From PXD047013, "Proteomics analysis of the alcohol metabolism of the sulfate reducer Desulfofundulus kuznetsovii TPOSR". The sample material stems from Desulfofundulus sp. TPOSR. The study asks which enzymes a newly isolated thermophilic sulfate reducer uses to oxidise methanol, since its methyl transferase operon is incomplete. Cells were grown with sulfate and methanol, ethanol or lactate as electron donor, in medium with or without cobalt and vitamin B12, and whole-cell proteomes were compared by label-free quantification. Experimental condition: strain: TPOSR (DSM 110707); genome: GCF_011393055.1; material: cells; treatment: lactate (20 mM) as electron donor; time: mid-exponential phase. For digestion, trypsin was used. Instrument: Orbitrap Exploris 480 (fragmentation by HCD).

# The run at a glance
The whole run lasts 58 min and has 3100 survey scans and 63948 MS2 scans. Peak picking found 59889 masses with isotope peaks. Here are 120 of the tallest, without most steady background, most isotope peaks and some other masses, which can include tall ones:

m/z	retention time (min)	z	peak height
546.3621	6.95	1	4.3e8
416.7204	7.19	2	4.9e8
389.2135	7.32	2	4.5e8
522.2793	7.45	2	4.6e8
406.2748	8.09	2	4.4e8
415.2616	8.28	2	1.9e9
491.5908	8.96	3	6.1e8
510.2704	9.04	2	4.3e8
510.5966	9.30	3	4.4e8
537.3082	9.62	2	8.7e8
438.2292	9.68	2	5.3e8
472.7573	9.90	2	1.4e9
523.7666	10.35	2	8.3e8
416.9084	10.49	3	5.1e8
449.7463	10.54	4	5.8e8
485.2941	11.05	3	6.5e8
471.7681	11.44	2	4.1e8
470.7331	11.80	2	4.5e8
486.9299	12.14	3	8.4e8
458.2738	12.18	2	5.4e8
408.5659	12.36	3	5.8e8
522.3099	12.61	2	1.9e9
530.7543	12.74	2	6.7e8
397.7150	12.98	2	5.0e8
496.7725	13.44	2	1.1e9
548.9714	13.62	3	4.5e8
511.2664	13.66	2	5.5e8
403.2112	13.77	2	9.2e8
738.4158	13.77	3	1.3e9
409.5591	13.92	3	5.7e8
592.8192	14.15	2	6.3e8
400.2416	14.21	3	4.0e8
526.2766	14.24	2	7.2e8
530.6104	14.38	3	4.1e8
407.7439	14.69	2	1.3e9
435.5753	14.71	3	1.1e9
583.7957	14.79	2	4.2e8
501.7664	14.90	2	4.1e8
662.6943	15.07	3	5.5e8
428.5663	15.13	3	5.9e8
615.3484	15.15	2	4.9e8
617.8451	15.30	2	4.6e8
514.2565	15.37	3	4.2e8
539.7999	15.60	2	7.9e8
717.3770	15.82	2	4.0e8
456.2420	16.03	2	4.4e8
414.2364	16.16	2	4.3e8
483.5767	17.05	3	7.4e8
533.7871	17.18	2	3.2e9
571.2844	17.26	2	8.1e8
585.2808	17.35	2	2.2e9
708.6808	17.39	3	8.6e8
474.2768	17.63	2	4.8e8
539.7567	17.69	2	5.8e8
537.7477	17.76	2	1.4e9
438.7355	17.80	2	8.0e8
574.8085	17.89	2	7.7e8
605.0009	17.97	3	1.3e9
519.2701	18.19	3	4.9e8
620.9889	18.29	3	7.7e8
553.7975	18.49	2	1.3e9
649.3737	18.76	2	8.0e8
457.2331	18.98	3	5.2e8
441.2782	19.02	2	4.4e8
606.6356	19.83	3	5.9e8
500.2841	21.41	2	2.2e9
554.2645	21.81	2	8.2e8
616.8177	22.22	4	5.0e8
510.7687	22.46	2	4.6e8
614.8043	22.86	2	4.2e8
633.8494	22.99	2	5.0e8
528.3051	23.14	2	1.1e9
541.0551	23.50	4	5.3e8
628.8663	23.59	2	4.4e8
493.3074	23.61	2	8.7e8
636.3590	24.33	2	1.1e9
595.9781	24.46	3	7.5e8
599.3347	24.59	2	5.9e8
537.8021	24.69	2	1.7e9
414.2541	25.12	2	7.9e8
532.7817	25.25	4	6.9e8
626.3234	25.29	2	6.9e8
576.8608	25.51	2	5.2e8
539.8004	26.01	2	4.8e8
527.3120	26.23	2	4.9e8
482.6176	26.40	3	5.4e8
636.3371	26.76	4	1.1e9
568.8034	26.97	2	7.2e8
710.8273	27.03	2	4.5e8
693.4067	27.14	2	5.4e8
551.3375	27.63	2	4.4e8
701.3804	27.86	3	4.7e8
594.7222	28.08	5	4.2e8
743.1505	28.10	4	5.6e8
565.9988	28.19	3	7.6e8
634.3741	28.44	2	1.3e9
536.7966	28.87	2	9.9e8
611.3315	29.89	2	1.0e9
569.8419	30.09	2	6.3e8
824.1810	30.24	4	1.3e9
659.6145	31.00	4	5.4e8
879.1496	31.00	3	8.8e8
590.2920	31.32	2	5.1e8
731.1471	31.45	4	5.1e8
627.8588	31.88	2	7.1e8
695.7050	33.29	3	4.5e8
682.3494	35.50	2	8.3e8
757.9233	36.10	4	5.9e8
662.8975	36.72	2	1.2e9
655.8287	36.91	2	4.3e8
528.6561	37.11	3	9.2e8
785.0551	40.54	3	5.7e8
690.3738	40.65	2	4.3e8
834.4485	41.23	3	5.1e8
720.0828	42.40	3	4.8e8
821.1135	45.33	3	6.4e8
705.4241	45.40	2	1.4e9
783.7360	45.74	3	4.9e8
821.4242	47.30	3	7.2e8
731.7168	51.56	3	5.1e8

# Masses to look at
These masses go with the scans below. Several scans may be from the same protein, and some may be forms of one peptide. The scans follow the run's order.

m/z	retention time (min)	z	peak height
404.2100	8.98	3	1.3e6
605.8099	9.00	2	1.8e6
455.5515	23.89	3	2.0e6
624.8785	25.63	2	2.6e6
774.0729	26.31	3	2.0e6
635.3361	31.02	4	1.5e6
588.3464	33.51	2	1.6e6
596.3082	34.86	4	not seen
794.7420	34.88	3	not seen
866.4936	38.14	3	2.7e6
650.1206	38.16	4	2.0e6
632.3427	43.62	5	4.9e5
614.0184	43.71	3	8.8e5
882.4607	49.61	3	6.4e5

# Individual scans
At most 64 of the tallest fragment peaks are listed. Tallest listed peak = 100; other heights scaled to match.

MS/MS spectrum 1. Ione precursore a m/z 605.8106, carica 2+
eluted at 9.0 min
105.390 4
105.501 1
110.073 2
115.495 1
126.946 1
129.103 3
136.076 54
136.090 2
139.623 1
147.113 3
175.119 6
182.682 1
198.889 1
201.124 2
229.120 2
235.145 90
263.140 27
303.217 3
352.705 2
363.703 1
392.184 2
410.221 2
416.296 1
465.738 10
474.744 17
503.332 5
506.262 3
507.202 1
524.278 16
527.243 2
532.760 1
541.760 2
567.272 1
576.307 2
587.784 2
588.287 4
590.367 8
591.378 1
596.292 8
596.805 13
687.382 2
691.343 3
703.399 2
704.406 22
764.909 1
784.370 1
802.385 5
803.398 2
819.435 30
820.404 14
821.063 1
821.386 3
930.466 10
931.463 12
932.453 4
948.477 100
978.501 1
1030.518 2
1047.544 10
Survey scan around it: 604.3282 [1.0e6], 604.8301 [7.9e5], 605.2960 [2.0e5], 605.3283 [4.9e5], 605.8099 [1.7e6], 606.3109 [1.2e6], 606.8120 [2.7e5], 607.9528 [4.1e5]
First choice: YVEDNSSIRK
Conf.: 99%
Other contenders: -
Source protein: non-specific serine/threonine protein kinase (SAMN02745219_01301, A0A1M6EVT3, Desulfofundulus thermosubterraneus)
Interpreted peaks: 948.477: y8+; 235.145: a2+; 136.076: Y immonium; 819.435: y7+; 263.140: b2+; 704.406: y6+; 474.744: y8++; 524.278: y9++; 596.805: precursor-H2O++; 931.463: y8-NH3+; 930.466: y8-H2O+; 465.738: y8-H2O++; 1047.544: y9+; 590.367: y5+; 503.332: y4+; 129.103: y1-H2O+; 303.217: y2+; 147.113: y1+; 410.221: y7++; 687.382: y6-NH3+; 392.184: b3+; 229.120: int(VE); 201.124: int(SI); 1030.518: y9-NH3+; 352.705: y6++; 416.296: y3+; 507.202: b4+; 532.760: b9++

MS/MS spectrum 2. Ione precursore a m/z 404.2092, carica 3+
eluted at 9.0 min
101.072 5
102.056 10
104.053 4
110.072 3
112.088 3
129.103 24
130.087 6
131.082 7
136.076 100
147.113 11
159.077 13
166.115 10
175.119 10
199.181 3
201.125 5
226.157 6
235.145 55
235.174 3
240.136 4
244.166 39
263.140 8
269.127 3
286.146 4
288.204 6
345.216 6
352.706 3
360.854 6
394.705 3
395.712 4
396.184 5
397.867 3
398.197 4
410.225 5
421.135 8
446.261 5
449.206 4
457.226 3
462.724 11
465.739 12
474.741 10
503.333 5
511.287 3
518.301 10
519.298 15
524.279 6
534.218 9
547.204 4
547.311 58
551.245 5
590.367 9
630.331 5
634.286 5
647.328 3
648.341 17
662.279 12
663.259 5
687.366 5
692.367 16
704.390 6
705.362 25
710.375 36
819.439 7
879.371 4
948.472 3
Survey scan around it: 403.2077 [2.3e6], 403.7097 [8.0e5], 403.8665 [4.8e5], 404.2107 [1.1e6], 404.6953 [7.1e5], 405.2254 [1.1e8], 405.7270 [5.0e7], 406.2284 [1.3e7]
Same neutral mass as scan 1, at another charge and at about the same time. The peaks in common include scan 1's y4+, y5+, y6++, y7+, y7++, y8+, y8++ and y9++.
First choice: YVEDNSSIRK
Conf.: 99%
Other contenders: -
Source protein: non-specific serine/threonine protein kinase (SAMN02745219_01301, A0A1M6EVT3, Desulfofundulus thermosubterraneus)
Interpreted peaks: 136.076: Y immonium; 235.145: a2+; 129.103: y1-H2O+; 465.739: y8-H2O++; 147.113: y1+; 102.056: E immonium; 474.741: y8++; 590.367: y5+; 263.140: b2+; 819.439: y7+; 130.087: y1-NH3+; 524.279: y9++; 687.366: y6-NH3+; 410.225: y7++; 503.333: y4+; 398.197: precursor-H2O+++; 948.472: y8+; 112.088: R-NH3 immonium; 352.706: y6++

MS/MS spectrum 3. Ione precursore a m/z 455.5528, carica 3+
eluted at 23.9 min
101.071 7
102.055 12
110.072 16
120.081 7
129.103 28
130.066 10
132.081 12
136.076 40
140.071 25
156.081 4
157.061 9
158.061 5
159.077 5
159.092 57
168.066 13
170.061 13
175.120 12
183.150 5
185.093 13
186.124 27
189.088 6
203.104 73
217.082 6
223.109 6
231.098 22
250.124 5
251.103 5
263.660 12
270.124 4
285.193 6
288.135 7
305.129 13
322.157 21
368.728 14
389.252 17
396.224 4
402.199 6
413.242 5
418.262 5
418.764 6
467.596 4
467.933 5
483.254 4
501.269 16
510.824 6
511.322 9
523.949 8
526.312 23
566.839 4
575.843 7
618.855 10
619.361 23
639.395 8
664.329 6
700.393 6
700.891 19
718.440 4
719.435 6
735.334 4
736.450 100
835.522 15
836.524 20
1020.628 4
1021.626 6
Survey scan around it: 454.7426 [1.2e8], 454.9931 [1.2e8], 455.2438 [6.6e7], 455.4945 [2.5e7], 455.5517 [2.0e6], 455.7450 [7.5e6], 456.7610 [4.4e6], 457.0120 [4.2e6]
First choice: unidentified
Several fragments fit a peptide of similar m/z: TEWYSEGKVPLHTLR, 4+, precursor 454.74. Ions: 175.120: y1+; 231.098: b2+; 389.252: y3+; 526.312: y4+; 639.395: y5+; 736.450: y6+; 1020.628: y9+

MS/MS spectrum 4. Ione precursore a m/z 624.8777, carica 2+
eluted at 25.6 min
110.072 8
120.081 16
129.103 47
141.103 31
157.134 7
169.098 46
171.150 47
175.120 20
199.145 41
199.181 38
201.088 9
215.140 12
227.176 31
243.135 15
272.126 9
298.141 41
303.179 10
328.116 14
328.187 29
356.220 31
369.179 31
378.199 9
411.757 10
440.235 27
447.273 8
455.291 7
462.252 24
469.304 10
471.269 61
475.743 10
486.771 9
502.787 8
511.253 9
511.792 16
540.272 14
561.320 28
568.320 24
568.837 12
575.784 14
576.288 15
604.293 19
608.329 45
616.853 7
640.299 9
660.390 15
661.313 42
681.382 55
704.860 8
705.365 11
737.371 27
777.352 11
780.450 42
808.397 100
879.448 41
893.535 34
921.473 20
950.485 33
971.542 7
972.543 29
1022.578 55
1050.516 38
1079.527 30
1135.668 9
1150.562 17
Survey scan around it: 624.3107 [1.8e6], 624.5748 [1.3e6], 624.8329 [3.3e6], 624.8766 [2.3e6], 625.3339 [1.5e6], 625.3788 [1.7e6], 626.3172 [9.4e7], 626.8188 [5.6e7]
First choice: ILELVLQHGAR
Conf.: 99%
Other contenders: -
Source protein: tRNA modification GTPase MnmE (mnmE, A0A1M6D2D5, Desulfofundulus thermosubterraneus)
Interpreted peaks: 681.382: y6+; 1022.578: y9+; 780.450: y7+; 199.181: a2+; 893.535: y8+; 227.176: b2+; 356.220: b3+; 440.235: y4+; 175.120: y1+; 511.792: y9++; 469.304: b4+; 303.179: y3+; 1135.668: y10+; 502.787: y9-H2O++; 110.072: H immonium; 447.273: y8++; 455.291: int(LELV)
Looks chimeric with: VVEIFGPESSGK, 2+, precursor 624.83. Ions: 199.145: b2+; 328.187: b3+; 378.199: y4+; 604.293: y6+; 921.473: y9+; 1050.516: y10+

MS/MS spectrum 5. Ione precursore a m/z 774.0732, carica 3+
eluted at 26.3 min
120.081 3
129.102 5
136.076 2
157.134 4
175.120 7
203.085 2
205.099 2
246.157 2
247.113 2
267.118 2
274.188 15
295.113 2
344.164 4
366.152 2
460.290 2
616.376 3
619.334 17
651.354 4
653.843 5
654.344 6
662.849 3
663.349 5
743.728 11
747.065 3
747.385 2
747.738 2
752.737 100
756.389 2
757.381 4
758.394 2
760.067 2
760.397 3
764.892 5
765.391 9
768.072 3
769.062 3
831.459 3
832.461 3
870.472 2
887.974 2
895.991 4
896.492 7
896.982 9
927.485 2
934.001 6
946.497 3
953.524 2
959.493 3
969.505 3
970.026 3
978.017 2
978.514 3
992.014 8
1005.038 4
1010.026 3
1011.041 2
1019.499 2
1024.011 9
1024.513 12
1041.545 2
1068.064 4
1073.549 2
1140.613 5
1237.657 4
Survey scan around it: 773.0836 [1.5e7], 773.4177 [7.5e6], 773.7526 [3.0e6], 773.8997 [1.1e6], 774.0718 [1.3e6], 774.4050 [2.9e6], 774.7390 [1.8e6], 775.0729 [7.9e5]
First choice: no reliable match

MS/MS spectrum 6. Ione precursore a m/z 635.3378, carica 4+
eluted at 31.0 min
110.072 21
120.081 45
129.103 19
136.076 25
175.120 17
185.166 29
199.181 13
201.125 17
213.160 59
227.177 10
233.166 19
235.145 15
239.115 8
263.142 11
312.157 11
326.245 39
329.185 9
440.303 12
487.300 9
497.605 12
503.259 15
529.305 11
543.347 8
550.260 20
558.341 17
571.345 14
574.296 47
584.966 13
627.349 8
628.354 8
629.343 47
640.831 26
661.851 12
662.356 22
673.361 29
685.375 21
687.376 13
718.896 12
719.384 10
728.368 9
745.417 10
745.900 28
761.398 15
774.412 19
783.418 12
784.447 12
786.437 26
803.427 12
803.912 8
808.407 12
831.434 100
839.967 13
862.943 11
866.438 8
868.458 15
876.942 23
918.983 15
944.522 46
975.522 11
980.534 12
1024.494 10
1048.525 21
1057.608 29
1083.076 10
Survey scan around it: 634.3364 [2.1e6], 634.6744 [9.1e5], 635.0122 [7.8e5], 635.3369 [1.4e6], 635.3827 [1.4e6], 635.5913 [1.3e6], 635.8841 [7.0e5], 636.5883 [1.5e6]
First choice: RLGIMGGTFDPIHYGHLVAAEGAR
Conf.: 90%
Other contenders: -
Source protein: Probable nicotinate-nucleotide adenylyltransferase (nadD, A0A1M6FHK6, Desulfofundulus thermosubterraneus)
Interpreted peaks: 574.296: y6+; 120.081: F immonium; 673.361: y7+; 745.900: y14++; 786.437: b8+; 640.831: y12++; 136.076: Y immonium; 876.942: b16++; 110.072: H immonium; 685.375: b7+; 1048.525: b10+; 175.120: y1+; 503.259: y5+; 571.345: b5+; 584.966: b16+++; 440.303: b4+; 497.605: y14+++; 980.534: y10+; 808.407: b15++; 628.354: b6+; 543.347: a5+
Looks chimeric with: LVLLGSEAAAVAR, 2+, precursor 635.38. Ions: 213.160: b2+; 326.245: b3+; 487.300: y5+; 558.341: y6+; 774.412: y8+; 831.434: y9+; 944.522: y10+; 1057.608: y11+

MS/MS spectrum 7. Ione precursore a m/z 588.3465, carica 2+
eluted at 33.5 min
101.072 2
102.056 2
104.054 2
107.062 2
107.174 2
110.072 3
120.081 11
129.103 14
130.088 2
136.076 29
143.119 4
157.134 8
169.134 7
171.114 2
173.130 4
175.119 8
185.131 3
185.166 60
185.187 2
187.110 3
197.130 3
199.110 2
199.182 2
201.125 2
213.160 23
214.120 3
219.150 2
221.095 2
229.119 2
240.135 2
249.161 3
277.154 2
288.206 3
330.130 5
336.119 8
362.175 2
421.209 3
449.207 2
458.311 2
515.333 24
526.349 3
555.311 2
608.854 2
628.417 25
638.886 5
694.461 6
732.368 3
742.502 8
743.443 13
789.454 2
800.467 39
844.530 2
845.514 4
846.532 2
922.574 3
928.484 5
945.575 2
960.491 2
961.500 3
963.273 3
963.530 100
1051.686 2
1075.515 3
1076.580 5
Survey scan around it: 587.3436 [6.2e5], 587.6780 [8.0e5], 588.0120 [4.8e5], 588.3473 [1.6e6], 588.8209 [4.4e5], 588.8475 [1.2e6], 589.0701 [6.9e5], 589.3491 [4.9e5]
First choice: VIYGDLGAVLR
Conf.: 99%
Other contenders: -
Source protein: non-specific serine/threonine protein kinase (SAMN02745219_01301, A0A1M6EVT3, Desulfofundulus thermosubterraneus)
Interpreted peaks: 963.530: y9+; 185.166: a2+; 800.467: y8+; 136.076: Y immonium; 628.417: y6+; 515.333: y5+; 213.160: b2+; 743.443: y7+; 336.119: int(YGD); 175.119: y1+; 143.119: int(LG-CO); 249.161: int(IY-CO); 288.206: y2+; 171.114: int(LG); 449.207: int(IYGD); 221.095: int(YG); 458.311: y4+; 229.119: int(DL); 201.125: int(DL-CO); 277.154: int(IY)

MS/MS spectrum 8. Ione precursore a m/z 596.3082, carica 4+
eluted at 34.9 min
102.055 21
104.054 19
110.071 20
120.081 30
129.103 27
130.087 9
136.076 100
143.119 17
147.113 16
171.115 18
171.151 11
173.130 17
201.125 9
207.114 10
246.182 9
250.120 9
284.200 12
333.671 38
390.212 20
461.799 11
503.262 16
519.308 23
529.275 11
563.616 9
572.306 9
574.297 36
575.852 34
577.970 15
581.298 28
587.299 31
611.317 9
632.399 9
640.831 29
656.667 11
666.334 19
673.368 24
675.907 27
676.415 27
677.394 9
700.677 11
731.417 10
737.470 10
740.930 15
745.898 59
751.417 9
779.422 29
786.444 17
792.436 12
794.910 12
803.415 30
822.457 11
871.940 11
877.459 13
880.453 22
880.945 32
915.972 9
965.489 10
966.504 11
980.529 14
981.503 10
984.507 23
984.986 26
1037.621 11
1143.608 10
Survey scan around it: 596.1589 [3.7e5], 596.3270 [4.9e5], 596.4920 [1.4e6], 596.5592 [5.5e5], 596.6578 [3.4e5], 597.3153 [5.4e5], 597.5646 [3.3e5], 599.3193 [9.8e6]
Compared with scan 6, the neutral mass is about 156.12 Da lighter. The peaks in common include scan 6's y5+, y6+, y7+, y10+, y12++ and y14++.
First choice: LGIMGGTFDPIHYGHLVAAEGAR
Conf.: 99%
Other contenders: -
Source protein: Probable nicotinate-nucleotide adenylyltransferase (nadD, A0A1M6FHK6, Desulfofundulus thermosubterraneus)
Interpreted peaks: 136.076: Y immonium; 745.898: y14++; 574.297: y6+; 120.081: F immonium; 803.415: y15++; 640.831: y12++; 673.368: y7+; 984.507: y19++; 102.055: E immonium; 110.071: H immonium; 104.054: M immonium; 171.115: b2+; 786.444: y8+; 143.119: a2+; 503.262: y5+; 980.529: y10+; 794.910: y15-NH3++; 284.200: b3+; 656.667: y19+++; 529.275: b6+; 1143.608: y11+; 572.306: y11++; 611.317: b12-H2O++

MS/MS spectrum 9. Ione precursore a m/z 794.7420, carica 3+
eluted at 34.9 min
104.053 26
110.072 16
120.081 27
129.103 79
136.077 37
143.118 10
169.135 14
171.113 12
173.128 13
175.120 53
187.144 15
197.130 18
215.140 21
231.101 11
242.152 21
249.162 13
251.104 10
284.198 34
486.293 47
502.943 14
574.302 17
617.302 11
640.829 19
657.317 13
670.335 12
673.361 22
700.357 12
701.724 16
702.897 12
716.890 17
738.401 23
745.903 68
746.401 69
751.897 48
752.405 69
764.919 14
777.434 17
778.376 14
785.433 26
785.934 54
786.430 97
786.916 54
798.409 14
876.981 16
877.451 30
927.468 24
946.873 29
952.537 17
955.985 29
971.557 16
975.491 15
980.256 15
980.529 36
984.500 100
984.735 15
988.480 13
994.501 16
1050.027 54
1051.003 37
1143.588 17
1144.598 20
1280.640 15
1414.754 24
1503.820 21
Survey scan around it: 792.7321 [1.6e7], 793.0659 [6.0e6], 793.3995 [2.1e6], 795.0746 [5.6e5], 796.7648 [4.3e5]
Same neutral mass as scan 8, in a different charge state and at about the same time. Shared peaks include scan 8's b3+, y6+, y7+, y10+, y11+, y12++, y14++ and y19++.
First choice: LGIMGGTFDPIHYGHLVAAEGAR
Conf.: 99%
Other contenders: -
Source protein: Probable nicotinate-nucleotide adenylyltransferase (nadD, A0A1M6FHK6, Desulfofundulus thermosubterraneus)
Interpreted peaks: 984.500: y19++; 746.401: y14++ isotope; 745.903: y14++; 1050.027: y20++; 175.120: y1+; 136.077: Y immonium; 980.529: y10+; 284.198: b3+; 955.985: y18++; 120.081: F immonium; 104.053: M immonium; 927.468: y17++; 673.361: y7+; 242.152: int(VAA); 1144.598: y11+ isotope; 640.829: y12++; 1143.588: y11+; 574.302: y6+; 110.072: H immonium; 975.491: y19-H2O++; 1280.640: y12+; 171.113: b2+; 143.118: a2+

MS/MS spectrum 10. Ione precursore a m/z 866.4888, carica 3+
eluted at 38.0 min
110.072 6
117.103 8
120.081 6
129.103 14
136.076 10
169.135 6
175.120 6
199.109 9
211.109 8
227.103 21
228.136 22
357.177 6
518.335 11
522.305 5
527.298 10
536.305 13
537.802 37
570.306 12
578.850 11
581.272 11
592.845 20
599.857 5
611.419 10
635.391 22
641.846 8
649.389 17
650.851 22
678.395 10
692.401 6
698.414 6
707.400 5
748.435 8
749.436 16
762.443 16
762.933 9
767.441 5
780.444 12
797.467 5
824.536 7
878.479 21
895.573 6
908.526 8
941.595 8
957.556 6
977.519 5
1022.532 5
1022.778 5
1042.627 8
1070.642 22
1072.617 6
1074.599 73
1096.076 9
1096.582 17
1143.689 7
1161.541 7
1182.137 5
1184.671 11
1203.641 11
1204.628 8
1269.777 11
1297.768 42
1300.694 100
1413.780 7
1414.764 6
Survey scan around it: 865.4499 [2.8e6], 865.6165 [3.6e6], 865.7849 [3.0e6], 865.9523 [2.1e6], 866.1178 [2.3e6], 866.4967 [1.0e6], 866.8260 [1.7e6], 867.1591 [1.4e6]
First choice: VQEGRPIKYLLPEPVEAYILNR
Conf.: 99%
Other contenders: -
Source protein: Probable nicotinate-nucleotide adenylyltransferase (nadD, A0A1M6FHK6, Desulfofundulus thermosubterraneus)
Interpreted peaks: 1300.694: y11+; 1074.599: y9+; 1297.768: b11+; 537.802: y9++; 228.136: b2+; 650.851: y11++; 878.479: y7+; 227.103: int(PE); 592.845: b10++; 649.389: b11++; 749.436: y6+; 762.443: b13++; 536.305: b9++; 570.306: b5+; 780.444: b7+; 1269.777: a11+; 1184.671: b10+; 518.335: int(IKYL); 1203.641: y10+; 678.395: y5+; 136.076: Y immonium; 527.298: b9-H2O++; 199.109: int(PE-CO); 908.526: b8+; 211.109: b2-NH3+; 641.846: y11-H2O++; 1413.780: y12+; 957.556: y16-NH3++; 357.177: b3+; 175.120: y1+; 707.400: y12++

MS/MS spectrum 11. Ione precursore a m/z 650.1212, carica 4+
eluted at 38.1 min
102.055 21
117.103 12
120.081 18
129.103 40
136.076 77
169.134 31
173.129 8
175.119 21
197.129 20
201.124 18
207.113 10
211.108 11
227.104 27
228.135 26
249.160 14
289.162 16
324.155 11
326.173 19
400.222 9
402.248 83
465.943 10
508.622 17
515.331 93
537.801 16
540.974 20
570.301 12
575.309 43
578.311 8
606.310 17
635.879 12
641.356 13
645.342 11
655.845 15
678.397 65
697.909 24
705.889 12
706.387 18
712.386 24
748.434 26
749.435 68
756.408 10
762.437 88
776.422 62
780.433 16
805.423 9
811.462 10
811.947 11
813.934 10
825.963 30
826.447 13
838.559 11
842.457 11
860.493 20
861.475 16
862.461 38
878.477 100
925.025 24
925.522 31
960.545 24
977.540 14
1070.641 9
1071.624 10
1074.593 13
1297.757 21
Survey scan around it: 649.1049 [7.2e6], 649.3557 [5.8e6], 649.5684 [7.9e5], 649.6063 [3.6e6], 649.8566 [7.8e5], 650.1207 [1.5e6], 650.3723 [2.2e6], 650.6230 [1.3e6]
Same neutral mass as scan 10, at another charge and at about the same time. The peaks in common include scan 10's b11+, b13++, y1+, y5+, y6+, y7+, y9+ and y9++.
First choice: VQEGRPIKYLLPEPVEAYILNR
Conf.: 99%
Other contenders: -
Source protein: Probable nicotinate-nucleotide adenylyltransferase (nadD, A0A1M6FHK6, Desulfofundulus thermosubterraneus)
Interpreted peaks: 878.477: y7+; 515.331: y4+; 762.437: b13++; 402.248: y3+; 136.076: Y immonium; 749.435: y6+; 678.397: y5+; 169.134: int(PV-CO); 925.522: b16++ isotope; 227.104: int(PE); 228.135: b2+; 960.545: b17++; 697.909: b12++; 925.025: b16++; 1297.757: b11+; 102.055: E immonium; 175.119: y1+; 860.493: b15++; 540.974: b14+++; 197.129: int(PV); 326.173: int(EPV); 508.622: b13+++; 780.433: b7+; 289.162: y2+; 537.801: y9++; 977.540: y8+; 1074.593: y9+; 570.301: b5+; 211.108: b2-NH3+; 324.155: int(PEP)

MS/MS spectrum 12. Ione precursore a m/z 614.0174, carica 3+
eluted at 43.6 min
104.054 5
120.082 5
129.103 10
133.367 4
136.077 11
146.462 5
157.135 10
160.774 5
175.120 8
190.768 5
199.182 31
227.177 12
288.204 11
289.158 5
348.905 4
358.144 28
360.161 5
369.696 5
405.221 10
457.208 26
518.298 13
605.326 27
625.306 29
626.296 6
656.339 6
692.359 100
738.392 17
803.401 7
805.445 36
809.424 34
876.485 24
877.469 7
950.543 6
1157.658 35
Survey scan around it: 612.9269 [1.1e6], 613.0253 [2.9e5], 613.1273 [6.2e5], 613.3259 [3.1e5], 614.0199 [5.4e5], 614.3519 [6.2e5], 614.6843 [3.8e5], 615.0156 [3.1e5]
First choice: IIPMEVPALAISSTEIR
Conf.: 99%
Other contenders: -
Source protein: Probable nicotinate-nucleotide adenylyltransferase (nadD, A0A1M6FHK6, Desulfofundulus thermosubterraneus)
Interpreted peaks: 692.359: y6+; 805.445: y7+; 1157.658: y11+; 199.182: a2+; 625.306: int(PMEVPA); 358.144: int(PME); 605.326: y5+; 876.485: y8+; 518.298: y4+; 227.177: b2+; 288.204: y2+; 175.120: y1+; 104.054: M immonium; 360.161: int(MEV)

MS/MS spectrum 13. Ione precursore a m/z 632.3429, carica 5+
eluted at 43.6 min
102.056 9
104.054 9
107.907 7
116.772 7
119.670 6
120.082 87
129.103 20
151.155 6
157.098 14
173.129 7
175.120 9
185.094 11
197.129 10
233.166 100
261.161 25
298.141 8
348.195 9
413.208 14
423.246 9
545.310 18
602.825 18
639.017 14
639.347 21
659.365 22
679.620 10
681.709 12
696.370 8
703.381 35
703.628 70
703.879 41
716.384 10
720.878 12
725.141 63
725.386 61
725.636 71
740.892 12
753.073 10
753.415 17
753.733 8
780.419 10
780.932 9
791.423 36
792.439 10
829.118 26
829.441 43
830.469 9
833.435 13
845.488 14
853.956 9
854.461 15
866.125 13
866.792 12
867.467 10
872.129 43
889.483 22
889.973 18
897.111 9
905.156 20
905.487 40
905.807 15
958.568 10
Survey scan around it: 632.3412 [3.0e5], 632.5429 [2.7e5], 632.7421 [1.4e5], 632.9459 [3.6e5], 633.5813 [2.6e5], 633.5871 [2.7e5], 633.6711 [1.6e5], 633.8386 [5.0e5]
First choice: FISPVELDVDKHAFEILDMIGEKKVER
Conf.: 99%
Other contenders: -
Source protein: non-specific serine/threonine protein kinase (SAMN02745219_01301, A0A1M6EVT3, Desulfofundulus thermosubterraneus)
Interpreted peaks: 233.166: a2+; 120.082: F immonium; 872.129: y22+++; 905.487: y23+++ isotope; 791.423: y20+++; 829.118: y21+++; 261.161: b2+; 659.365: y11++; 889.483: y15++; 639.347: y16+++ isotope; 905.156: y23+++; 602.825: y10++; 545.310: y9++; 854.461: y14++ isotope; 845.488: y7+; 639.017: y16+++; 157.098: int(SP-CO); 681.709: y17+++; 185.094: int(SP); 197.129: int(PV); 958.568: y8+; 753.073: y19+++; 780.419: y13++; 423.246: y7++; 104.054: M immonium; 175.120: y1+; 102.056: E immonium; 853.956: y14++; 348.195: b3+

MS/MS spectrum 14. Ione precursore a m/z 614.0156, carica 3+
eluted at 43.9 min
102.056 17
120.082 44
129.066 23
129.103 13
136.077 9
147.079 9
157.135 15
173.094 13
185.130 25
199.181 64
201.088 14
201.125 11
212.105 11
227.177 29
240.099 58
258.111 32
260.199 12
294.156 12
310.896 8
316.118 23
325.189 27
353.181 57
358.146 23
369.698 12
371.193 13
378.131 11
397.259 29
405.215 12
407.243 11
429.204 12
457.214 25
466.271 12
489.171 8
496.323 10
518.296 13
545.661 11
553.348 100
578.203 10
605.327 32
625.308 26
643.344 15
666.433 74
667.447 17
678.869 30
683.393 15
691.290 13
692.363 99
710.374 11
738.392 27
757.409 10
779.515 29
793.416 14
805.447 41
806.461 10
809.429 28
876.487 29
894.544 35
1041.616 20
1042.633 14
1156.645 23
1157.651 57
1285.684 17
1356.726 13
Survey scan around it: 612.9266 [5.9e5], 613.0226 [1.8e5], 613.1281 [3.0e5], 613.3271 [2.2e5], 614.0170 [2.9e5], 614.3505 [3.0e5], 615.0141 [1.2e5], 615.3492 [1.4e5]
The same precursor as scan 12 and at about the same time. Shared peaks include that scan's b2+, y4+, y5+, y6+, y7+, y8+ and y11+.
First choice: IIPMEVPALAISSTEIR
Conf.: 90%
Other contenders: -
Source protein: Probable nicotinate-nucleotide adenylyltransferase (nadD, A0A1M6FHK6, Desulfofundulus thermosubterraneus)
Interpreted peaks: 692.363: y6+; 199.181: a2+; 1157.651: y11+; 805.447: y7+; 605.327: y5+; 227.177: b2+; 876.487: y8+; 625.308: int(PMEVPA); 457.214: int(PMEV); 358.146: int(PME); 102.056: E immonium; 683.393: b6+; 518.296: y4+

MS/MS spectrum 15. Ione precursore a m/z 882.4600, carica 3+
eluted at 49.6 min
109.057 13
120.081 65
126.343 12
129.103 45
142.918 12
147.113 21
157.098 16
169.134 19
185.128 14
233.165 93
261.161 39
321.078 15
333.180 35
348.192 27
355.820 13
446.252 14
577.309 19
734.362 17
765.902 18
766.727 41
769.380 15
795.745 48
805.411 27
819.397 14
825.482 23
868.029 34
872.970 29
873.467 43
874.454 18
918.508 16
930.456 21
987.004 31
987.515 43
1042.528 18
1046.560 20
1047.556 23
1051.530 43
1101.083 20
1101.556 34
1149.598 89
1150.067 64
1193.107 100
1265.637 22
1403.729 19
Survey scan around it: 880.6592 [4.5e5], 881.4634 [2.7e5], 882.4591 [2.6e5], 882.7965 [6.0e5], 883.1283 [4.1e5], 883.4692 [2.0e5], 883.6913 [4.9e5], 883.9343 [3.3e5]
Relative to scan 13, the neutral mass is about 512.32 Da lighter. Recurring here: scan 13's b2+ and b3+. Moved by the same mass: that scan's y8+ to 446.252 (y4+ here).
First choice: FISPVELDVDKHAFEILDMIGEK
Conf.: 99%
Other contenders: -
Source protein: non-specific serine/threonine protein kinase (SAMN02745219_01301, A0A1M6EVT3, Desulfofundulus thermosubterraneus)
Interpreted peaks: 1193.107: y21++; 233.165: a2+; 1149.598: y20++; 120.081: F immonium; 795.745: y21+++; 129.103: y1-H2O+; 1051.530: y18++; 766.727: y20+++; 261.161: b2+; 333.180: y3+; 987.004: y17++; 805.411: y7+; 348.192: b3+; 1047.556: y9+; 1265.637: y11+; 147.113: y1+; 930.456: y16++; 1101.083: y19++; 577.309: y5+; 1042.528: y18-H2O++; 765.902: y13++; 918.508: y8+; 446.252: y4+

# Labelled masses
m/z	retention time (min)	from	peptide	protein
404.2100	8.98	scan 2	YVEDNSSIRK	non-specific serine/threonine protein kinase (A0A1M6EVT3)
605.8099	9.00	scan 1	YVEDNSSIRK	non-specific serine/threonine protein kinase (A0A1M6EVT3)
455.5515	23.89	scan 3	unassigned	-
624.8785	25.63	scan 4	ILELVLQHGAR	mnmE
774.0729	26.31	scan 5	unassigned	-
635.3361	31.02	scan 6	RLGIMGGTFDPIHYGHLVAAEGAR	nadD
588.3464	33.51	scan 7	VIYGDLGAVLR	non-specific serine/threonine protein kinase (A0A1M6EVT3)
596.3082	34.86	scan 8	LGIMGGTFDPIHYGHLVAAEGAR	nadD
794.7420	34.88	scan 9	LGIMGGTFDPIHYGHLVAAEGAR	nadD
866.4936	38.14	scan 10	VQEGRPIKYLLPEPVEAYILNR	nadD
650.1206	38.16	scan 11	VQEGRPIKYLLPEPVEAYILNR	nadD
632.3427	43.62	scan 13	FISPVELDVDKHAFEILDMIGEKKVER	non-specific serine/threonine protein kinase (A0A1M6EVT3)
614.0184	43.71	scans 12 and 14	IIPMEVPALAISSTEIR	nadD
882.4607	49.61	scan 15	FISPVELDVDKHAFEILDMIGEK	non-specific serine/threonine protein kinase (A0A1M6EVT3)

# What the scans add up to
- Scans 1, 2, 7, 13 and 15: 4 peptides of non-specific serine/threonine protein kinase (SAMN02745219_01301, A0A1M6EVT3, Desulfofundulus thermosubterraneus). These scans cover residues 85-95, 324-350 and 419-428 of its 467 residues.
- Scans 6, 8, 9, 10, 11, 12 and 14: 4 peptides of Probable nicotinate-nucleotide adenylyltransferase (nadD, A0A1M6FHK6, Desulfofundulus thermosubterraneus). These scans cover residues 7-30, 160-176 and 179-200 of its 204 residues.